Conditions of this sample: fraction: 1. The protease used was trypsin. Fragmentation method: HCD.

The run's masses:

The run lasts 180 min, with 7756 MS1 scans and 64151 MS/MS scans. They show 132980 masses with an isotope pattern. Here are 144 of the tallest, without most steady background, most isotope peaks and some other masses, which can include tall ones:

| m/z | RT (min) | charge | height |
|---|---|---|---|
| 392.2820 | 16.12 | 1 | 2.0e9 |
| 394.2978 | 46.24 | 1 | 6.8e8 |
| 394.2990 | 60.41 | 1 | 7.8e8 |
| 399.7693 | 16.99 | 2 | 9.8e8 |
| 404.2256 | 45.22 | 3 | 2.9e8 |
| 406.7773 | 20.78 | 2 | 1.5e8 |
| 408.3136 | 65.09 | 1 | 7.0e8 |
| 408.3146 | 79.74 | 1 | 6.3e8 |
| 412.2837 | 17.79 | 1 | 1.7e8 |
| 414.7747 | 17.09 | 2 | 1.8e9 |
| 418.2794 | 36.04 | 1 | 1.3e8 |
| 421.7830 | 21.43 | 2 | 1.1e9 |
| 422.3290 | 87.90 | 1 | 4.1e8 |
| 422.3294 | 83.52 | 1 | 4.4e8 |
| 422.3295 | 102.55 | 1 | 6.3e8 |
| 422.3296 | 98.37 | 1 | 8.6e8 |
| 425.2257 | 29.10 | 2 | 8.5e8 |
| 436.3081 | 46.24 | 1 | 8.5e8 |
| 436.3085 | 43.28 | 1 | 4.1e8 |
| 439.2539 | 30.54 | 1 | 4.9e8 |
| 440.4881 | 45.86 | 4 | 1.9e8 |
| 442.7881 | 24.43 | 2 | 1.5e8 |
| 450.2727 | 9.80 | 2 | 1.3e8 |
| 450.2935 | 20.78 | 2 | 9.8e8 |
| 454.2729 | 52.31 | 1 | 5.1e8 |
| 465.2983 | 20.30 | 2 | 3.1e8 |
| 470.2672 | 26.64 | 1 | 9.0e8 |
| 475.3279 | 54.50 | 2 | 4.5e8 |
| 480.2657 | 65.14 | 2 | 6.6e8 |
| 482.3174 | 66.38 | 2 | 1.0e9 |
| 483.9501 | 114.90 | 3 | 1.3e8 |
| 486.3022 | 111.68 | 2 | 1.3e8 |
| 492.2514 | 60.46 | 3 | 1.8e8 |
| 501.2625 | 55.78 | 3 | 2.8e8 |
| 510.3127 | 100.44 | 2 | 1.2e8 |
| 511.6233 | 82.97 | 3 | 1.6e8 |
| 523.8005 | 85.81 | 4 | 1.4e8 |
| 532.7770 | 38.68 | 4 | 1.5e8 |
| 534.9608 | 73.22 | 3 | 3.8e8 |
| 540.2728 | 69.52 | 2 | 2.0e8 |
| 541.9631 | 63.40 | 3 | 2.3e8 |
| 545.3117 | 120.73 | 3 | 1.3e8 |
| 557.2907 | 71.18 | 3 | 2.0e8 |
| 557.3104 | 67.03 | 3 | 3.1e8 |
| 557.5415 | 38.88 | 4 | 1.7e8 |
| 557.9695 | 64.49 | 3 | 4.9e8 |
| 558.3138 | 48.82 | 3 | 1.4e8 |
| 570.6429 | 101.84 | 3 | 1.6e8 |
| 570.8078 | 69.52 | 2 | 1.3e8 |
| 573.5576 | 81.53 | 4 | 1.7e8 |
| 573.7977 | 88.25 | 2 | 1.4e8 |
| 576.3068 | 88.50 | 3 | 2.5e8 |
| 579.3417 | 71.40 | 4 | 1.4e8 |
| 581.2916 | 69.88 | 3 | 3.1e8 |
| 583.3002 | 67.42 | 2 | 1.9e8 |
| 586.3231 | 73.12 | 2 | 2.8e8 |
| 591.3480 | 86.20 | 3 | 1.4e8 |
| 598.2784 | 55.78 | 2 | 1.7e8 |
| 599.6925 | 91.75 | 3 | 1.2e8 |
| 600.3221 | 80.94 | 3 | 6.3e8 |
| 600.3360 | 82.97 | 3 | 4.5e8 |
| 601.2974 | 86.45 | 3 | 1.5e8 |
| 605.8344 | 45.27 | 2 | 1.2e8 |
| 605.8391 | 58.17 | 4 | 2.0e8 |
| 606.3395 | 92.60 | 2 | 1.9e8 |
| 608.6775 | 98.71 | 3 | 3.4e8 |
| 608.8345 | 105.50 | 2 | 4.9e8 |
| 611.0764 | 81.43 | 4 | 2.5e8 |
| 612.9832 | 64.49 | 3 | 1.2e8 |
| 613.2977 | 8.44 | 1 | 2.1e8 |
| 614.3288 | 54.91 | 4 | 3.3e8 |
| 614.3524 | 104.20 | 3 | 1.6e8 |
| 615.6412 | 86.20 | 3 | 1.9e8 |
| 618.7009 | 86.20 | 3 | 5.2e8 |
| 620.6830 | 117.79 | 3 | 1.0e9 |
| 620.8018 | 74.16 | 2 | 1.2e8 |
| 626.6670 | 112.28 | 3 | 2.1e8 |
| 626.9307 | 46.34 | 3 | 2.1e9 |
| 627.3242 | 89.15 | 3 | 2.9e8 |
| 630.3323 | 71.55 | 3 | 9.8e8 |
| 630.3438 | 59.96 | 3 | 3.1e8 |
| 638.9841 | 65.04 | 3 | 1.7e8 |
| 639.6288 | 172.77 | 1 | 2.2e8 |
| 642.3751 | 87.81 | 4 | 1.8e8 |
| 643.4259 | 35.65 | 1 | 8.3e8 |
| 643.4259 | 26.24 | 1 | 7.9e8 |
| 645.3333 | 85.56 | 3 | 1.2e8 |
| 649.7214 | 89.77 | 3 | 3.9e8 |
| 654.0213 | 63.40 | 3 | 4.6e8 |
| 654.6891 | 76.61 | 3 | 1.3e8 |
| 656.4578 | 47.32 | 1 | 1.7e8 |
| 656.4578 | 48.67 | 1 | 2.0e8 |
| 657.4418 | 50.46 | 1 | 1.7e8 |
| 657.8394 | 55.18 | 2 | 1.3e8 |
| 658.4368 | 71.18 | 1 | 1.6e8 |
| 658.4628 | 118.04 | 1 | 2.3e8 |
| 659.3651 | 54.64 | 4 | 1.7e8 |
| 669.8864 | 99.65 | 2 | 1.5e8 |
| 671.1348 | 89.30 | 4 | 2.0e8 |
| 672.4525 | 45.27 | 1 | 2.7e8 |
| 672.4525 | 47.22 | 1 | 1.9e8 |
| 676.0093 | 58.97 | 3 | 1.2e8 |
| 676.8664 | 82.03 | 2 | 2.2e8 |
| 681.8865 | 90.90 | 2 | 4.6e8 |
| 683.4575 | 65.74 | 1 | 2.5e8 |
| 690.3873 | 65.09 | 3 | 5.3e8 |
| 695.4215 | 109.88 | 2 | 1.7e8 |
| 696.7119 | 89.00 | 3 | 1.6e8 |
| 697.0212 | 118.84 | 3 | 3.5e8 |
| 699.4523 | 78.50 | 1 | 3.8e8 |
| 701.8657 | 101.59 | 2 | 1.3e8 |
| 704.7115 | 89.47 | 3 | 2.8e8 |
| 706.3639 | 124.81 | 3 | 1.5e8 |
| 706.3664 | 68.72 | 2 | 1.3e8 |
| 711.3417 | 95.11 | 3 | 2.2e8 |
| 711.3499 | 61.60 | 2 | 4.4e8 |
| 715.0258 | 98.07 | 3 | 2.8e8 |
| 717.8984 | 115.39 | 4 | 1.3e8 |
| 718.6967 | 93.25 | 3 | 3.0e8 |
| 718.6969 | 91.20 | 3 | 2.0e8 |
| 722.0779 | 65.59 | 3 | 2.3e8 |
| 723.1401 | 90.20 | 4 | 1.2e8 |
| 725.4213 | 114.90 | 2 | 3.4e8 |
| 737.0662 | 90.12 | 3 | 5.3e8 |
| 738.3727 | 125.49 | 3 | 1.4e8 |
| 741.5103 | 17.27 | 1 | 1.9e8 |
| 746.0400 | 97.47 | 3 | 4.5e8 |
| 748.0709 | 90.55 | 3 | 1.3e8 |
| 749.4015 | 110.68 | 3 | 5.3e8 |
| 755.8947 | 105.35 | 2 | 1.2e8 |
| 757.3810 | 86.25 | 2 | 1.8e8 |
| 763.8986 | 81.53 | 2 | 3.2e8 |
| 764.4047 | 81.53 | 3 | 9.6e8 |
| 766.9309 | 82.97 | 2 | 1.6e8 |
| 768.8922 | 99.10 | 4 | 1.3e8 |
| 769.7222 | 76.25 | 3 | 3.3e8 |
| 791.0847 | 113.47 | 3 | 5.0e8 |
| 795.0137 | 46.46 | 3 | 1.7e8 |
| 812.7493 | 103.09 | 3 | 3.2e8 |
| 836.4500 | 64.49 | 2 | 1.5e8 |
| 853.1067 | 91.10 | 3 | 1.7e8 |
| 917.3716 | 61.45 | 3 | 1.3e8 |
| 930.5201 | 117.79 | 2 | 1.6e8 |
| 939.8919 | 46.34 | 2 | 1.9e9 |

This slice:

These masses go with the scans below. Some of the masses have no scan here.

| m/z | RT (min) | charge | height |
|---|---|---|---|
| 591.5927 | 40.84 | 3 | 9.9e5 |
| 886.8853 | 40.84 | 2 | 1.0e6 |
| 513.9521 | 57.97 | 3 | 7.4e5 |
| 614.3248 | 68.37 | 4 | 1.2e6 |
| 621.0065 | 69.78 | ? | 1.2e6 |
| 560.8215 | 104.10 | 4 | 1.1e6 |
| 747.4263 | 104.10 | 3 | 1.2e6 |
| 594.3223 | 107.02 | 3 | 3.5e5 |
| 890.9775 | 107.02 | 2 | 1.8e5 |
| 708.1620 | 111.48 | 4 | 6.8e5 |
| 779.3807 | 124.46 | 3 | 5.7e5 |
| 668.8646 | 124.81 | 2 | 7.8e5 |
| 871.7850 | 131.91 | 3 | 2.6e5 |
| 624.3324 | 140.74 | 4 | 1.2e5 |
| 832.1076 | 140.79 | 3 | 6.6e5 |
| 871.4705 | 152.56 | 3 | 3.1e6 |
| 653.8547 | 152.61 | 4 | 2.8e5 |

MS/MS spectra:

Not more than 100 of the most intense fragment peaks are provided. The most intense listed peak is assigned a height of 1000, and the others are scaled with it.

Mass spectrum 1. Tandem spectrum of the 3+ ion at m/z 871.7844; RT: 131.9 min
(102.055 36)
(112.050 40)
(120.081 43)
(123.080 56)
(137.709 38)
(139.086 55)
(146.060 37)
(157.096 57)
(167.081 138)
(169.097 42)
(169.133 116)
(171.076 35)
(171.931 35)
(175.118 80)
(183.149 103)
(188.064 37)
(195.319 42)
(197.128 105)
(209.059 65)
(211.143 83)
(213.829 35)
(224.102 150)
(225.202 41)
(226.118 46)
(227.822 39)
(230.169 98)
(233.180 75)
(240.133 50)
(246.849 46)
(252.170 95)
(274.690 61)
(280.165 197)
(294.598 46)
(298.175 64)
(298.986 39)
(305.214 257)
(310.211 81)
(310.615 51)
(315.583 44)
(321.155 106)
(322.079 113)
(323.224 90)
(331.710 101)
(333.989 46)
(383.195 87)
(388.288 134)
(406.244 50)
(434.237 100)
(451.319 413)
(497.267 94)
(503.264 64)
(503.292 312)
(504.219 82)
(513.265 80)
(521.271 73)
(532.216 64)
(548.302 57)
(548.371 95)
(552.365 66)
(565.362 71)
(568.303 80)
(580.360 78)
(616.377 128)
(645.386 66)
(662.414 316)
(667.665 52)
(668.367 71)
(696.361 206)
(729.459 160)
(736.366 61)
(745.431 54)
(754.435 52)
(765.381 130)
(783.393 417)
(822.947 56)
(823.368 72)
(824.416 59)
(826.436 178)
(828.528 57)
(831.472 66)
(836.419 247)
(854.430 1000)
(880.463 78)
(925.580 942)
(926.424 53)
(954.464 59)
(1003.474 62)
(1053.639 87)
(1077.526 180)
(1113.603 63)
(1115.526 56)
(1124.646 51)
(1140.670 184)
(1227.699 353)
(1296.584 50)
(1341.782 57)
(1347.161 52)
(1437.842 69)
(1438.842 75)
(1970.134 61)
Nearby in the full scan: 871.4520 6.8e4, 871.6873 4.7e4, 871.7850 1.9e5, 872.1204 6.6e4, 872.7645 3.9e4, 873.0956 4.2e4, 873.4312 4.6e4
Assignment: [+304.2071]-LAQS[+79.9663]APGS[+79.9663]PLSSQPVLITVQR
Confidence: 95%
Other possibilities: none close
Ions assigned:
y1	175.118
internal APG	226.118
internal PLS-H2O	280.165
internal PLS	298.175
intact tag	305.214
internal PVL	310.211
internal PGS[+79.9663]	322.079
y4	503.292
internal PLSSQ	513.265
internal PGS[+79.9663]PL	532.216
y5	616.377
y6	729.459
y7	828.528
y8	925.580
y9	1053.639
y10	1140.670
y11	1227.699
y13	1437.842
y13 M+1	1438.842

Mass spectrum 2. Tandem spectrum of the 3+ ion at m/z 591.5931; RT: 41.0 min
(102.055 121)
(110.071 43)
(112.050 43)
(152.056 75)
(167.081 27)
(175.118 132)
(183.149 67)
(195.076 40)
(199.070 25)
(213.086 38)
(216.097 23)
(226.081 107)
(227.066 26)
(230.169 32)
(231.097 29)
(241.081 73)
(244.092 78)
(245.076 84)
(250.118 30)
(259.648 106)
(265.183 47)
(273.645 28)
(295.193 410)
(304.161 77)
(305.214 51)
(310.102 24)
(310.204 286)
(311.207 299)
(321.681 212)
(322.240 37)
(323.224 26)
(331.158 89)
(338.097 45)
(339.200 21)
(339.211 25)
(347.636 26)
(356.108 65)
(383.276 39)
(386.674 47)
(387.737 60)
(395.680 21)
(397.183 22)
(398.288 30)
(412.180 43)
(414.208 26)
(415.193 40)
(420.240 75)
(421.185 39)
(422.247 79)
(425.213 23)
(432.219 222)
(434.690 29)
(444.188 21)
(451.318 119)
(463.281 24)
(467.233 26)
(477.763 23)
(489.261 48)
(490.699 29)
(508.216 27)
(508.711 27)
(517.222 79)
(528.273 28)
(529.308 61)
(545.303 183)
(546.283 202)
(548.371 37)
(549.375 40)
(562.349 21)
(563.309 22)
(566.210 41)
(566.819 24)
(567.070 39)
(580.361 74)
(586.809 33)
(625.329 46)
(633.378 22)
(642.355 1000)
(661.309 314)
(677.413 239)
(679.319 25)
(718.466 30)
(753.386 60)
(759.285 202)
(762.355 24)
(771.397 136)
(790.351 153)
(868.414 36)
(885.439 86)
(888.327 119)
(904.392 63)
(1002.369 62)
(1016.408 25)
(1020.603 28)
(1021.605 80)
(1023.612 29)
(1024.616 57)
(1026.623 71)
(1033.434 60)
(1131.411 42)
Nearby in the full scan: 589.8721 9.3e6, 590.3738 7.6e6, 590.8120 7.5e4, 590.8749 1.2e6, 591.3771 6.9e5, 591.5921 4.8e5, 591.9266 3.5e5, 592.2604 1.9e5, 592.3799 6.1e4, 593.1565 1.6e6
Assignment: [+304.2071]-DS[+79.9663]GDENEPIQER
Confidence: 99%
Other possibilities: none close
Ions assigned:
imm(E)	102.055
y1	175.118
internal EN-CO	216.097
internal EN-H2O	226.081
internal DE-H2O	227.066
internal EN	244.092
internal DE	245.076
y2	304.161
intact tag	305.214
y5(2+)	321.681
internal PIQ	339.200
y3-H2O	414.208
y3-NH3	415.193
b1	420.240
y3	432.219
b2-H3PO4	489.261
y4-NH3	528.273
y4	545.303
b3-H3PO4	546.283
y5-NH3	625.329
y5	642.355
b4-H3PO4	661.309
y6-H2O	753.386
b4	759.285
y6	771.397
b5-H3PO4	790.351
y7-NH3	868.414
y7	885.439
b5	888.327
b6-H3PO4	904.392
b6	1002.369
b7-H3PO4	1033.434
b7	1131.411

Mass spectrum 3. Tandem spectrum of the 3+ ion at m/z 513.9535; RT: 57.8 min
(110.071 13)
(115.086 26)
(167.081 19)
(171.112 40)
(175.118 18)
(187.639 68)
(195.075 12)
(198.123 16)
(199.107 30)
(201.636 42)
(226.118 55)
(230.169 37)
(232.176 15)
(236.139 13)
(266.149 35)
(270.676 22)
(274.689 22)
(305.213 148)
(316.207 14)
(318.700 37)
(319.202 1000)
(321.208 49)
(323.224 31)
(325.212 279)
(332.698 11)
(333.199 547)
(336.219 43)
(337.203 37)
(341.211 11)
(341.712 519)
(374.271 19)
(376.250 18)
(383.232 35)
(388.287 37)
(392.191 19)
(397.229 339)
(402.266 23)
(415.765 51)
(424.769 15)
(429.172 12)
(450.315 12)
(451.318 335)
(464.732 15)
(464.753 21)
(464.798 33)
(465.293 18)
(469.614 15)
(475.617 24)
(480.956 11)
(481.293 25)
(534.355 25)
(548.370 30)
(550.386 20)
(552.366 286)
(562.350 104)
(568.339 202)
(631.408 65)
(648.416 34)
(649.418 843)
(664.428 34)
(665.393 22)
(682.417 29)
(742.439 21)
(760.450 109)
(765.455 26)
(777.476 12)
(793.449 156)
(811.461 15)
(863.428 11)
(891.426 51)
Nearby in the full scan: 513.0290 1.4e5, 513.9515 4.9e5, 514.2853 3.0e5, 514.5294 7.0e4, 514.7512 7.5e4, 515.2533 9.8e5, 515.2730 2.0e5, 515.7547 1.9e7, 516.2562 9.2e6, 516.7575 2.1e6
Assignment: [+304.2071]-PPS[+79.9663]PQPTK[+304.2071]
Confidence: 99%
Other possibilities: none close
Ions assigned:
intact tag	305.213
y3-H2O(2+)	316.207
y3(2+)	325.212
a1	374.271
b1	402.266
y1	451.318
precursor-H3PO4(3+)	481.293
y2-H2O	534.355
y2	552.366
b3-H3PO4	568.339
y3-H2O	631.408
y3	649.418
b4-H3PO4	665.393
y4-NH3	760.450
y4	777.476
b5-H3PO4	793.449
a5	863.428
b5	891.426

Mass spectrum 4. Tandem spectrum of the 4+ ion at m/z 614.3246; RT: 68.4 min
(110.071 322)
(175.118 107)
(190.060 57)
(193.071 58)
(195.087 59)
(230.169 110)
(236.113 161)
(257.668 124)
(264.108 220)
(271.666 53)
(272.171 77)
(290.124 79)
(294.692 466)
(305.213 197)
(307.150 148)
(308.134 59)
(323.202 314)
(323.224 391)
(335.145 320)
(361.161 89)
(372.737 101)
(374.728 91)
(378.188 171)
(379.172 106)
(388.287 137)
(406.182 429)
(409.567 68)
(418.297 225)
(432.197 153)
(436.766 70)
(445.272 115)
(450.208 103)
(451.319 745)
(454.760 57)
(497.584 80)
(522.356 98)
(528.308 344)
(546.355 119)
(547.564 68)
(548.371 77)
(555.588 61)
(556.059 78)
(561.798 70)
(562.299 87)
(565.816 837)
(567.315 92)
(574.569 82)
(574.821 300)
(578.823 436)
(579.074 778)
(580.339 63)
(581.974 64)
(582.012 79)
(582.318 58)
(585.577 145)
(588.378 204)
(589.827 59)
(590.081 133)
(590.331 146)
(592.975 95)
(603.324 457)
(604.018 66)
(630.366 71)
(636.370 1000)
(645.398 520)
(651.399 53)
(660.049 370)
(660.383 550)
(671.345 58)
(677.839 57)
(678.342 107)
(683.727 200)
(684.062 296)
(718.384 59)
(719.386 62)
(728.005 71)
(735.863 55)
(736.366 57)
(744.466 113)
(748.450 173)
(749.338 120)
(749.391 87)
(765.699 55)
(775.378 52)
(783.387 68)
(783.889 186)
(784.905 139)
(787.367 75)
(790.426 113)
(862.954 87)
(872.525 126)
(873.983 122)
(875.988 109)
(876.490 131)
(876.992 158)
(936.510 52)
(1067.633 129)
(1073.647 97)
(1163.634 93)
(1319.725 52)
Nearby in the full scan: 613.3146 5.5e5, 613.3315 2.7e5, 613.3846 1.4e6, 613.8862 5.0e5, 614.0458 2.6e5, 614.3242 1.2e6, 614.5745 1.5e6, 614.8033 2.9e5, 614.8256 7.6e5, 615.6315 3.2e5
Assignment: [+304.2071]-TS[+79.9663]HAAPAATSGFVGAVGHK[+304.2071]
Confidence: 45%
Other possibilities: [+304.2071]-T[+79.9663]SHAAPAATSGFVGAVGHK[+304.2071] - 10%
Ions assigned (top candidate):
imm(H)	110.071
y2(2+)	294.692
intact tag	305.213
y3(2+)	323.202
y4(2+)	372.737
y6(2+)	436.766
y1	451.319
y2	588.378
precursor-H3PO4(4+)	589.827
precursor-H3PO4(4+) M+1	590.081
precursor-H3PO4(4+) M+2	590.331
y3	645.398
y4	744.466
y6	872.525

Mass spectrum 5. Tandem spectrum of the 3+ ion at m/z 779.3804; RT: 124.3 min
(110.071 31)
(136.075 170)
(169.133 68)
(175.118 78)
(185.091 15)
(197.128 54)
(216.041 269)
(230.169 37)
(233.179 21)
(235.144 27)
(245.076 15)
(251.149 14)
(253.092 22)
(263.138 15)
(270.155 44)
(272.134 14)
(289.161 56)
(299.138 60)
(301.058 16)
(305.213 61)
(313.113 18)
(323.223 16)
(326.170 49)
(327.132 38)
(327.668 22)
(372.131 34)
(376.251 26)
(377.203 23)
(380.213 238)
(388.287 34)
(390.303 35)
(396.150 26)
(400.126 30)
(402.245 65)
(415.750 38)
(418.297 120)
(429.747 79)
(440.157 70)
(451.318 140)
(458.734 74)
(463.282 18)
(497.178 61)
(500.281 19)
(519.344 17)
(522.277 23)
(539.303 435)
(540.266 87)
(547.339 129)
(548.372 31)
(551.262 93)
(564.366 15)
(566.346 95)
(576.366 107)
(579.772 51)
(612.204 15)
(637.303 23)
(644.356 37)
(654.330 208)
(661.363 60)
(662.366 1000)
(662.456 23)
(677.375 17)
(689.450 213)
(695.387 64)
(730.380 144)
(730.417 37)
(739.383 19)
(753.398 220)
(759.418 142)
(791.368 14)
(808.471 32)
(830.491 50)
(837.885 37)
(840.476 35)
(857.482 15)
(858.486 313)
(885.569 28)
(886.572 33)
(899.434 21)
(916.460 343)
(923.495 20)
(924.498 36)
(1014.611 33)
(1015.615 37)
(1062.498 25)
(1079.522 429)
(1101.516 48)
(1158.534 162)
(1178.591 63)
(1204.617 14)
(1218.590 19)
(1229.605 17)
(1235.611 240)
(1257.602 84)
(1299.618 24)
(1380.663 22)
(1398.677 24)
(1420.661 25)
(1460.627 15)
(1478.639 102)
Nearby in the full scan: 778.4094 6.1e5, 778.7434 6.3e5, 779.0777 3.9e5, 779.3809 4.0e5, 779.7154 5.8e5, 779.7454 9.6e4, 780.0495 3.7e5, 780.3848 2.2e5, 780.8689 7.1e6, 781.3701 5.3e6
Assignment: [+304.2071]-IEDPVY[+79.9663]GVYYVDHINR
Confidence: 99%
Other possibilities: none close
Ions assigned:
imm(H)	110.071
imm(Y)	136.075
internal PV-CO	169.133
y1	175.118
internal PV	197.128
imm(Y(ph))	216.041
internal VY-CO	235.144
internal ED	245.076
internal HI	251.149
internal DH	253.092
internal VY	263.138
y4(2+)	270.155
y2-NH3	272.134
y2	289.161
internal YY-CO	299.138
internal Y[+79.9663]G	301.058
intact tag	305.213
internal YY	327.132
y5(2+)	327.668
y6(2+)	377.203
a1	390.303
internal VY[+79.9663]G	400.126
y3	402.245
b1	418.297
internal PVY[+79.9663]	440.157
y7(2+)	458.734
internal PVY[+79.9663]G	497.178
a2	519.344
y4-NH3	522.277
y4	539.303
y8(2+)	540.266
b2	547.339
y5-NH3	637.303
b3-H2O	644.356
y5	654.330
b3	662.366
y6	753.398
b4	759.418
a5	830.491
y13(2+)	837.885
b5-H2O	840.476
b5	858.486
y7-NH3	899.434
y7	916.460
y8-NH3	1062.498
y8	1079.522
b6	1101.516
b7	1158.534
y9	1178.591
y10-NH3	1218.590
a8	1229.605
y10	1235.611
b8	1257.602
b9	1420.661
y11-H2O	1460.627
y11	1478.639

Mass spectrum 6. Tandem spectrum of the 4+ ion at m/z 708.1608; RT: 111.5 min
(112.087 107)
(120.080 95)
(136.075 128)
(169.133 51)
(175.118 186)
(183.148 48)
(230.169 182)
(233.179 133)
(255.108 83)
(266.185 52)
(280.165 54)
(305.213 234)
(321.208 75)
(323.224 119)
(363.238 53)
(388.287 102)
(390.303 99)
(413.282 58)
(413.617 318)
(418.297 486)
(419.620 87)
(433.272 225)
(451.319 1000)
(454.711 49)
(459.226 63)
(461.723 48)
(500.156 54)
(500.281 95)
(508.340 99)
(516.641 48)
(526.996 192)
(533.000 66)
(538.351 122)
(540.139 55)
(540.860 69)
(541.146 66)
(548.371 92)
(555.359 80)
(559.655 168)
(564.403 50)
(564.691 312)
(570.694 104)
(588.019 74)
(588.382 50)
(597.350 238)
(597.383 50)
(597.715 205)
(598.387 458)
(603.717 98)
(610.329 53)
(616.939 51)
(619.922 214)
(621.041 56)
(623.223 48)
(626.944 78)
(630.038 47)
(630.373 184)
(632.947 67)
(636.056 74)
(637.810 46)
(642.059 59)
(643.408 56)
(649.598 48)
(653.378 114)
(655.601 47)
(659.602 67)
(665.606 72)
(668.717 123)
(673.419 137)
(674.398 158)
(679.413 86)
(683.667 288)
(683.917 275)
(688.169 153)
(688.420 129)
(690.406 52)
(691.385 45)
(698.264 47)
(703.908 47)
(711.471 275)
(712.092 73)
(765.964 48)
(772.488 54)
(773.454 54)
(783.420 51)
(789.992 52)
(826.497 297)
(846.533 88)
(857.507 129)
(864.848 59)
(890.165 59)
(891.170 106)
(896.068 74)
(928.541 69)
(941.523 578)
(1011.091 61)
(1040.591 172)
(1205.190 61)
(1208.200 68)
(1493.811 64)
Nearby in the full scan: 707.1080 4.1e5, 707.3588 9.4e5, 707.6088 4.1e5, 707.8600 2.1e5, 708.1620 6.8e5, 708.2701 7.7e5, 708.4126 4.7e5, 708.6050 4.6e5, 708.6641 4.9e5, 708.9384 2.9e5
Assignment: [+304.2071]-K[+304.2071]K[+304.2071]S[+79.9663]PNELVDDLFK[+304.2071]
Confidence: 99%
Other possibilities: none close
Ions assigned:
imm(F)	120.080
intact tag	305.213
y1	451.319
b5(3+)	516.641
b6(3+)	559.655
b7(3+)	597.350
y2	598.387
b3-H3PO4(2+)	619.922
b8(3+)	630.373
b9(3+)	668.717
precursor-H3PO4(4+)	683.667
precursor-H3PO4(4+) M+1	683.917
precursor-NH3(4+)	703.908
y3	711.471
b6-H3PO4(2+)	789.992
y4	826.497
b7-H3PO4(2+)	846.533
b8-H3PO4(2+)	896.068
y5	941.523
b10-H3PO4(2+)	1011.091
y6	1040.591
y10	1493.811

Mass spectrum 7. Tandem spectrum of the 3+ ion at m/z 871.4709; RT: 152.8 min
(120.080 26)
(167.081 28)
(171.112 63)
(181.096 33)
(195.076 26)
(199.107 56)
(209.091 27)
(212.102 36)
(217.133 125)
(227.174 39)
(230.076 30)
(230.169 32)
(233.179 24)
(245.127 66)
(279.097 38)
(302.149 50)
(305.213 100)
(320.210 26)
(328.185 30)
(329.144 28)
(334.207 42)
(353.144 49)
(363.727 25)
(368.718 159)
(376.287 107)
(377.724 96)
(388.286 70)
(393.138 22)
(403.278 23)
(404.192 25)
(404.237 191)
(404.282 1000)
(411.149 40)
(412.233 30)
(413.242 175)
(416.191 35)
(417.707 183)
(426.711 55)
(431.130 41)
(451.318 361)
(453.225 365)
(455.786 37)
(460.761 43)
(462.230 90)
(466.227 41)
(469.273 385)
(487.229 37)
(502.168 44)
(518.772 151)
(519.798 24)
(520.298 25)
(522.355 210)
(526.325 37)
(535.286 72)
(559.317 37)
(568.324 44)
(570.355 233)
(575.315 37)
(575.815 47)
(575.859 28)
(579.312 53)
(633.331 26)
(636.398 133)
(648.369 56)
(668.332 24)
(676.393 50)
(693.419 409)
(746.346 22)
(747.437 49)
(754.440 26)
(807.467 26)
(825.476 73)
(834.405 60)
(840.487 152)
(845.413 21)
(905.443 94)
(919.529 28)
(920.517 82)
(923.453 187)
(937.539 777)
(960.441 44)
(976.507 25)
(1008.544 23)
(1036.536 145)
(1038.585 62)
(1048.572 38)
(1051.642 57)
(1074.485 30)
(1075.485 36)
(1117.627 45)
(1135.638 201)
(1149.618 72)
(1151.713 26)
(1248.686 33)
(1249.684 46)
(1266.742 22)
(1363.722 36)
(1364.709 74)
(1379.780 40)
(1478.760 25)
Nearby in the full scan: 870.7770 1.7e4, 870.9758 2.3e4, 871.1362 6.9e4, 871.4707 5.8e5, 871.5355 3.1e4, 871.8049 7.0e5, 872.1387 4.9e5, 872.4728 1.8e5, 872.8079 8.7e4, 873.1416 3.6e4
Assignment: [+304.2071]-VPS[+79.9663]PSALLVDNPTPFGNAK[+304.2071]
Confidence: 99%
Other possibilities: none close
Ions assigned:
imm(F)	120.080
internal PT-CO	171.112
internal PT-H2O	181.096
internal PT	199.107
internal NP	212.102
internal PF-CO	217.133
internal LL	227.174
internal DN	230.076
internal PF	245.127
internal PFG	302.149
intact tag	305.213
internal LVD	328.185
internal VDN	329.144
a1	376.287
b1	404.282
y5-NH3(2+)	412.233
internal PFGN	416.191
y1	451.318
y6-NH3(2+)	460.761
y6(2+)	469.273
internal PFGNA	487.229
y7(2+)	519.798
y7(2+) M+1	520.298
y2	522.355
y8-H2O(2+)	559.317
y8(2+)	568.324
b3-H3PO4	570.355
y3	636.398
b3	668.332
y4-NH3	676.393
y4	693.419
b5-H3PO4	754.440
b6-H3PO4	825.476
b5-H2O	834.405
y5	840.487
b6-H2O	905.443
y6-NH3	920.517
b6	923.453
y6	937.539
a7	1008.544
b7	1036.536
y7	1038.585
b8-H3PO4	1051.642
y8-H2O	1117.627
y8	1135.638
b8	1149.618
b9	1248.686
y9	1249.684
b10	1363.722
y10	1364.709
b11-H3PO4	1379.780

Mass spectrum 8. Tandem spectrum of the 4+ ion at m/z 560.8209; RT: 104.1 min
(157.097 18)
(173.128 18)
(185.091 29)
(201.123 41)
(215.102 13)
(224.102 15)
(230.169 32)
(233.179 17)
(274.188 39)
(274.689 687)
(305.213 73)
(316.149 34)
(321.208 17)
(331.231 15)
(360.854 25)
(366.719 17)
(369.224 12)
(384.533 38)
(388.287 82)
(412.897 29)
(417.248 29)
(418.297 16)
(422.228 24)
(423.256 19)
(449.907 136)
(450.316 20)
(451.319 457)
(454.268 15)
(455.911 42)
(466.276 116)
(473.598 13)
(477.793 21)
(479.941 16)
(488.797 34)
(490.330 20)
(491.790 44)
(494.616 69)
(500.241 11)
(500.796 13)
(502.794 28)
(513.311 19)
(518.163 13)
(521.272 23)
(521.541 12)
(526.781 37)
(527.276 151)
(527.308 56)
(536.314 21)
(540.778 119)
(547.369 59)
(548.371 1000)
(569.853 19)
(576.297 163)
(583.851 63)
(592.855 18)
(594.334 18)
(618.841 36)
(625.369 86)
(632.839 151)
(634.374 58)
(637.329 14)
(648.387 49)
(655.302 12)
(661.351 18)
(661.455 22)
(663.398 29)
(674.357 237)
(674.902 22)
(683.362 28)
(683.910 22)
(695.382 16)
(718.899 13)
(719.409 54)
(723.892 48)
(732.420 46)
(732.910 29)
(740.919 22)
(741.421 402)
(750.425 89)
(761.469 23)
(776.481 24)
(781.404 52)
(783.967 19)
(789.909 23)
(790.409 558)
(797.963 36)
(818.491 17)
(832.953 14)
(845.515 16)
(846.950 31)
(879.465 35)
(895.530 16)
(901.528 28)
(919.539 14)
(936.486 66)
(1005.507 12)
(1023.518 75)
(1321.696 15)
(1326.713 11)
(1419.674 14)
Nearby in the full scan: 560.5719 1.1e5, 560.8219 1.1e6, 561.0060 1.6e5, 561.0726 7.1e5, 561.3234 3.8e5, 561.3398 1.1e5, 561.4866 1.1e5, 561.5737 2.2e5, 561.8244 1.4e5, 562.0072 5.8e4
Assignment: [+304.2071]-TRTS[+79.9663]LHALTVDLPK[+304.2071]
Confidence: 90%
Other possibilities: [+304.2071]-TRT[+79.9663]SLHALTVDLPK[+304.2071] - 5%
Ions assigned (top candidate):
internal TV-CO	173.128
internal TV	201.123
internal VD	215.102
y2(2+)	274.689
intact tag	305.213
internal TVD	316.149
y3(2+)	331.231
b6(3+)	360.854
b4-H3PO4(2+)	366.719
b7(3+)	384.533
b8(3+)	422.228
b5-H3PO4(2+)	423.256
y1	451.319
b9(3+)	455.911
y6(2+)	488.797
b6-H3PO4(2+)	491.790
b11(3+)	527.276
b7-H3PO4(2+)	527.308
b6(2+)	540.778
y2	548.371
b7(2+)	576.297
b8-H3PO4(2+)	583.851
b8(2+)	632.839
b9-H3PO4(2+)	634.374
y3	661.455
b9-H2O(2+)	674.357
b9(2+)	683.362
b10-H3PO4(2+)	683.910
b10-H2O(2+)	723.892
b11-H3PO4(2+)	741.421
y4	776.481
b11-H2O(2+)	781.404
b11(2+)	790.409
b12-H3PO4(2+)	797.963
b5-H3PO4	845.515
b12(2+)	846.950

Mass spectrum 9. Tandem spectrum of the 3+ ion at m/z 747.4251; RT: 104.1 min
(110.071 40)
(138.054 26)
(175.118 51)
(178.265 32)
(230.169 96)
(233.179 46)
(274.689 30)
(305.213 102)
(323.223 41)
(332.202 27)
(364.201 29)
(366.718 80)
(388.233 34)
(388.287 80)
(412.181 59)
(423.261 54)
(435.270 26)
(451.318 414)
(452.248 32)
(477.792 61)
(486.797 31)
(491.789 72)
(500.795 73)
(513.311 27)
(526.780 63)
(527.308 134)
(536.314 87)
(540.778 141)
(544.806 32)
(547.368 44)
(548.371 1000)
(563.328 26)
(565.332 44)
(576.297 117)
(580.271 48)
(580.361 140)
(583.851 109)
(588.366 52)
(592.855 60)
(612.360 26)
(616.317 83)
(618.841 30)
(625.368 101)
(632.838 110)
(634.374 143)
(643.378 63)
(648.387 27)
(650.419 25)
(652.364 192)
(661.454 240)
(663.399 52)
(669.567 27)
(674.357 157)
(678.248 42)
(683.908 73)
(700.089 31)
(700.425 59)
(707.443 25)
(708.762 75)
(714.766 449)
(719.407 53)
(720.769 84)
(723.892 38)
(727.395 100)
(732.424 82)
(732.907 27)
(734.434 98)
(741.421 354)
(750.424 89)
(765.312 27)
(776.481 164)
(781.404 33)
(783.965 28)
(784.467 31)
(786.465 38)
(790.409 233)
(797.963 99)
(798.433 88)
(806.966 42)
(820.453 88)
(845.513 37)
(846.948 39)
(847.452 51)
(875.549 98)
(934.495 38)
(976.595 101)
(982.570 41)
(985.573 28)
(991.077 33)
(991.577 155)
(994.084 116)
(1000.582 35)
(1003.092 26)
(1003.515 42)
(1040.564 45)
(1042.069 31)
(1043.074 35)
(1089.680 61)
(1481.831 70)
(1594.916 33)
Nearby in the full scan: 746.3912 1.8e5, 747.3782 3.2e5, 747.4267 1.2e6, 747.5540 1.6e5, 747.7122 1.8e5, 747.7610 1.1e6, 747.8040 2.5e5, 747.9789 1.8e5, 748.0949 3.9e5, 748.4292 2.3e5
Same neutral mass as scan 8, at another charge and at about the same time. The peaks in common include that scan's b8(2+), b11(2+), b12(2+), y1, y2, y2(2+), y3 and y4.
Assignment: [+304.2071]-TRTS[+79.9663]LHALTVDLPK[+304.2071]
Confidence: 80%
Other possibilities: [+304.2071]-T[+79.9663]RTSLHALTVDLPK[+304.2071] - 15%; [+304.2071]-TRT[+79.9663]SLHALTVDLPK[+304.2071] - 5%
Ions assigned (top candidate):
imm(H)	110.071
y2(2+)	274.689
intact tag	305.213
b4-H3PO4(2+)	366.718
b5-H3PO4(2+)	423.261
internal LHAL	435.270
y1	451.318
b6-H3PO4(2+)	491.789
b7-H3PO4(2+)	527.308
b6(2+)	540.778
y2	548.371
b7(2+)	576.297
b8-H3PO4(2+)	583.851
b8(2+)	632.838
b9-H3PO4(2+)	634.374
y3	661.454
b9-H2O(2+)	674.357
b10-H3PO4(2+)	683.908
precursor-H3PO4(3+)	714.766
b10-H2O(2+)	723.892
b4-H3PO4	732.424
precursor-H2O(3+)	741.421
y4	776.481
b11-H2O(2+)	781.404
b11(2+)	790.409
b12-H3PO4(2+)	797.963
b5-H3PO4	845.513
b12(2+)	846.948
b12(2+) M+1	847.452
y5	875.549
y6	976.595
b6-H3PO4	982.570
y7	1089.680
b11-H3PO4	1481.831
b12-H3PO4	1594.916

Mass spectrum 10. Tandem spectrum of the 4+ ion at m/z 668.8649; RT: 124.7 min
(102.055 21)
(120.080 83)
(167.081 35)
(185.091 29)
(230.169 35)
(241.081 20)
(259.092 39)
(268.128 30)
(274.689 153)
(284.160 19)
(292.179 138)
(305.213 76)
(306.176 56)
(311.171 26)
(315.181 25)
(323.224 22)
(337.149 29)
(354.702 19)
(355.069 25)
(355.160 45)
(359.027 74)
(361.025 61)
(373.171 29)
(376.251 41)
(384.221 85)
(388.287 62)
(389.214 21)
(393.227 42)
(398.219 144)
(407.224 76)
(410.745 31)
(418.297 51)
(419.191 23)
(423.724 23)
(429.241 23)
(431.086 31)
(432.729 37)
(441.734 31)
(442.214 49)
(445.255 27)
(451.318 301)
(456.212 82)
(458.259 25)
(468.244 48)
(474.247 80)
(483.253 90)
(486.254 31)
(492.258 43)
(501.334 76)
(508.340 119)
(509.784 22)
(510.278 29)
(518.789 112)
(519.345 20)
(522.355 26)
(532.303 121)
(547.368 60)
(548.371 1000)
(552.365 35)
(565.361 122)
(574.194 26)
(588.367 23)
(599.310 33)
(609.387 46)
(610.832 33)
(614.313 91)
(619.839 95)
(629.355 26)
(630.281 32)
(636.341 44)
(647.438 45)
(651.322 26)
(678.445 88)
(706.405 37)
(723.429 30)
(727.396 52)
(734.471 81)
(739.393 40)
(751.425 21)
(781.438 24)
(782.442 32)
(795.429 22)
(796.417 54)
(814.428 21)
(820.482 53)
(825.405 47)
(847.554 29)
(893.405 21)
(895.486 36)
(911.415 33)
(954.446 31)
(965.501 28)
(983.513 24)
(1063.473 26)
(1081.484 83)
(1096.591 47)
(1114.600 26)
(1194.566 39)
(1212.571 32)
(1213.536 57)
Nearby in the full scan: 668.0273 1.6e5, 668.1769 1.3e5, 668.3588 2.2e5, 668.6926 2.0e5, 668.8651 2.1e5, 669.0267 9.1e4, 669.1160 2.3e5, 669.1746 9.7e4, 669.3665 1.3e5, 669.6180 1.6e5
Assignment: [+304.2071]-ASS[+79.9663]PPSSTIPSTSLQLSVPK[+304.2071]
Confidence: 80%
Other possibilities: [+304.2071]-AS[+79.9663]SPPSSTIPSTSLQLSVPK[+304.2071] - 15%
Ions assigned (top candidate):
y2(2+)	274.689
internal SVP	284.160
intact tag	305.213
internal PSST	373.171
b1	376.251
y1	451.318
internal PSSTI	486.254
b3-H3PO4	532.303
y2	548.371
y8(2+)	588.367
internal PSTSLQ	614.313
b4-H3PO4	629.355
b3	630.281
y3	647.438
y4	734.471
y5	847.554
b6-H2O	893.405
b6	911.415
b8-H2O	1081.484
b9-H3PO4	1114.600
b9-H2O	1194.566
b9	1212.571

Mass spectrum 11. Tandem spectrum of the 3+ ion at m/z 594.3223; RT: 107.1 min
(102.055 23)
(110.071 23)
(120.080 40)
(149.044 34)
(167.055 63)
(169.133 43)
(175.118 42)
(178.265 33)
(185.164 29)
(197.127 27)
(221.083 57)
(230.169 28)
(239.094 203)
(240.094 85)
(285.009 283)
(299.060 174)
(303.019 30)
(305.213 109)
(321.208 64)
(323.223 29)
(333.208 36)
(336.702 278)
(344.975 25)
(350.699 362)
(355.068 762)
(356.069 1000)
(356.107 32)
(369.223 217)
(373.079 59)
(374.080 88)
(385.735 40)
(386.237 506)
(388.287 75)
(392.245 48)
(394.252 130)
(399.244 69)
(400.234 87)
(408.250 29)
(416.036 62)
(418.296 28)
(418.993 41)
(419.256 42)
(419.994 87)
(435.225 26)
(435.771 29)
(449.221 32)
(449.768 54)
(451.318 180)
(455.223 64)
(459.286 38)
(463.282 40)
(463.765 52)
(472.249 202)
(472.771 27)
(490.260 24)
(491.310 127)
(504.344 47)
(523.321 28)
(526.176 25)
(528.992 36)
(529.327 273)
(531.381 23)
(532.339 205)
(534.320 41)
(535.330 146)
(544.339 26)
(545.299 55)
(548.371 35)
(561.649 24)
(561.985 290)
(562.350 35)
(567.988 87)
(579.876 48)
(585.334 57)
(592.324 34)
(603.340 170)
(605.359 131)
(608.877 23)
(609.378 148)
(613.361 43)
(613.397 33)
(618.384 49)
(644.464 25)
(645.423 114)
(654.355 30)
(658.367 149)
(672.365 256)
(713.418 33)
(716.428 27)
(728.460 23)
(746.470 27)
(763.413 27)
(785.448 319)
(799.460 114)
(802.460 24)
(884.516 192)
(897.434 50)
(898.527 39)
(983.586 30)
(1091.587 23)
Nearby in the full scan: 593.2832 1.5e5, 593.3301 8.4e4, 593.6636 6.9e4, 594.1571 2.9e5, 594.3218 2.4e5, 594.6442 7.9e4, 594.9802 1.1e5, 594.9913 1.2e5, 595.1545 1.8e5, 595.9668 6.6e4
Assignment: [+304.2071]-SAAS[+79.9663]PVVISIPERA
Confidence: 99%
Other possibilities: none close
Ions assigned:
imm(E)	102.055
intact tag	305.213
b1	392.245
y4-NH3	455.223
b2	463.282
y4	472.249
b3	534.320
y5	585.334
b4-H3PO4	603.340
y6-H2O	654.355
y6	672.365
y7	785.448
b6-H3PO4	799.460
y8	884.516
b6	897.434
b7-H3PO4	898.527
y9	983.586
b8-H2O	1091.587

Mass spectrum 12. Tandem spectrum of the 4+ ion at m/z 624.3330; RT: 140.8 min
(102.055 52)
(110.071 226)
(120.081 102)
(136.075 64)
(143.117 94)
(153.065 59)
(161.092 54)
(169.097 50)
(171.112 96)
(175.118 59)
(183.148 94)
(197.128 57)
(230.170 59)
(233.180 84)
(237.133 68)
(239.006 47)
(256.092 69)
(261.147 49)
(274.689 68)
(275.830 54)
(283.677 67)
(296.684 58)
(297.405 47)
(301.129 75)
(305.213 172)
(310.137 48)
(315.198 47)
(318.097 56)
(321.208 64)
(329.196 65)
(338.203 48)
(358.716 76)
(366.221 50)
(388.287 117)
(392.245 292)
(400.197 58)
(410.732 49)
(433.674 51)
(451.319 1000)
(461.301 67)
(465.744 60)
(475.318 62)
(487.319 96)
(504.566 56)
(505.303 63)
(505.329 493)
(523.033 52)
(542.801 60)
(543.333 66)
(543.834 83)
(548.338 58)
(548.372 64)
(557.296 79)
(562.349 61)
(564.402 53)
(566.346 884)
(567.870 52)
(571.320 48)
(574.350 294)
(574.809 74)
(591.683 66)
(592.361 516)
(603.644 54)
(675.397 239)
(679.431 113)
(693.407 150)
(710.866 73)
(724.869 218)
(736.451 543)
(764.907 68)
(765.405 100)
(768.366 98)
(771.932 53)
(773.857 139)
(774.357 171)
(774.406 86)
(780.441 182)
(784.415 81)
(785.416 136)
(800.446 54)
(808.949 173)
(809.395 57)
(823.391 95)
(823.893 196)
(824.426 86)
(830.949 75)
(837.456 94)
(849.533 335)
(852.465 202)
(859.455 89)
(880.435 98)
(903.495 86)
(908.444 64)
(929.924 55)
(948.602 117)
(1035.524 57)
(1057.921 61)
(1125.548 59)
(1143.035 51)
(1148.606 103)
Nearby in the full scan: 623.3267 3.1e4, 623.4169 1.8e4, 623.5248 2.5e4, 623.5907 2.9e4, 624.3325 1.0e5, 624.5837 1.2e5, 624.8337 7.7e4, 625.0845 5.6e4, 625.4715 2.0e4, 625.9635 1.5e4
Assignment: [+304.2071]-SLSTSGES[+79.9663]LYHVLGLDK[+304.2071]
Confidence: 98%
Other possibilities: none close
Ions assigned:
imm(E)	102.055
imm(H)	110.071
imm(Y)	136.075
internal LG-CO	143.117
internal LG	171.112
internal HV	237.133
y2(2+)	283.677
internal YH	301.129
intact tag	305.213
b1	392.245
internal YHV	400.197
y1	451.319
b2-H2O	487.319
b2	505.329
y7(2+)	543.333
y7(2+) M+1	543.834
y2-H2O	548.338
y2	566.346
b3-H2O	574.350
b3	592.361
b4-H2O	675.397
y3	679.431
b4	693.407
b11-H3PO4(2+)	724.869
y4	736.451
y10(2+)	764.907
y10(2+) M+1	765.405
b11(2+)	773.857
b11(2+) M+1	774.357
b12-H3PO4(2+)	774.406
b5	780.441
y12-H3PO4(2+)	808.949
b12(2+)	823.391
b13-H3PO4(2+)	830.949
b6	837.456
y5	849.533
y13-H3PO4(2+)	852.465
b14-H3PO4(2+)	859.455
b14(2+)	908.444
y6	948.602
b8-H3PO4	1035.524
b9-H3PO4	1148.606

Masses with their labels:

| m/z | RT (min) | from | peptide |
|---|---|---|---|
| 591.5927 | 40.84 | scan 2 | [+304.2071]-DS[+79.9663]GDENEPIQER |
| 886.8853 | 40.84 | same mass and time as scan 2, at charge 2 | [+304.2071]-DS[+79.9663]GDENEPIQER |
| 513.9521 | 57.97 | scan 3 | [+304.2071]-PPS[+79.9663]PQPTK[+304.2071] |
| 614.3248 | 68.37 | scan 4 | [+304.2071]-TS[+79.9663]HAAPAATSGFVGAVGHK[+304.2071] (only a guess) |
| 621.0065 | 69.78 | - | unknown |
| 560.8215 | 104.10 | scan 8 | [+304.2071]-TRTS[+79.9663]LHALTVDLPK[+304.2071] (site uncertain) |
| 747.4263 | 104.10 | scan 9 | [+304.2071]-TRTS[+79.9663]LHALTVDLPK[+304.2071] (site uncertain) |
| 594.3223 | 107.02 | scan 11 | [+304.2071]-SAAS[+79.9663]PVVISIPERA |
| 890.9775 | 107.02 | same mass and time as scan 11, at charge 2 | [+304.2071]-SAAS[+79.9663]PVVISIPERA |
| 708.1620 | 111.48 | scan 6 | [+304.2071]-K[+304.2071]K[+304.2071]S[+79.9663]PNELVDDLFK[+304.2071] |
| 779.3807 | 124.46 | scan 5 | [+304.2071]-IEDPVY[+79.9663]GVYYVDHINR |
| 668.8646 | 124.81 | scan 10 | [+304.2071]-ASS[+79.9663]PPSSTIPSTSLQLSVPK[+304.2071] (site uncertain) |
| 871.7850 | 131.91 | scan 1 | [+304.2071]-LAQS[+79.9663]APGS[+79.9663]PLSSQPVLITVQR |
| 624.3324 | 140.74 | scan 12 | [+304.2071]-SLSTSGES[+79.9663]LYHVLGLDK[+304.2071] |
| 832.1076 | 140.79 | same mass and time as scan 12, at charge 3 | [+304.2071]-SLSTSGES[+79.9663]LYHVLGLDK[+304.2071] |
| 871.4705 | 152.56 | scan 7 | [+304.2071]-VPS[+79.9663]PSALLVDNPTPFGNAK[+304.2071] |
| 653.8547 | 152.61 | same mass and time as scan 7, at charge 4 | [+304.2071]-VPS[+79.9663]PSALLVDNPTPFGNAK[+304.2071] |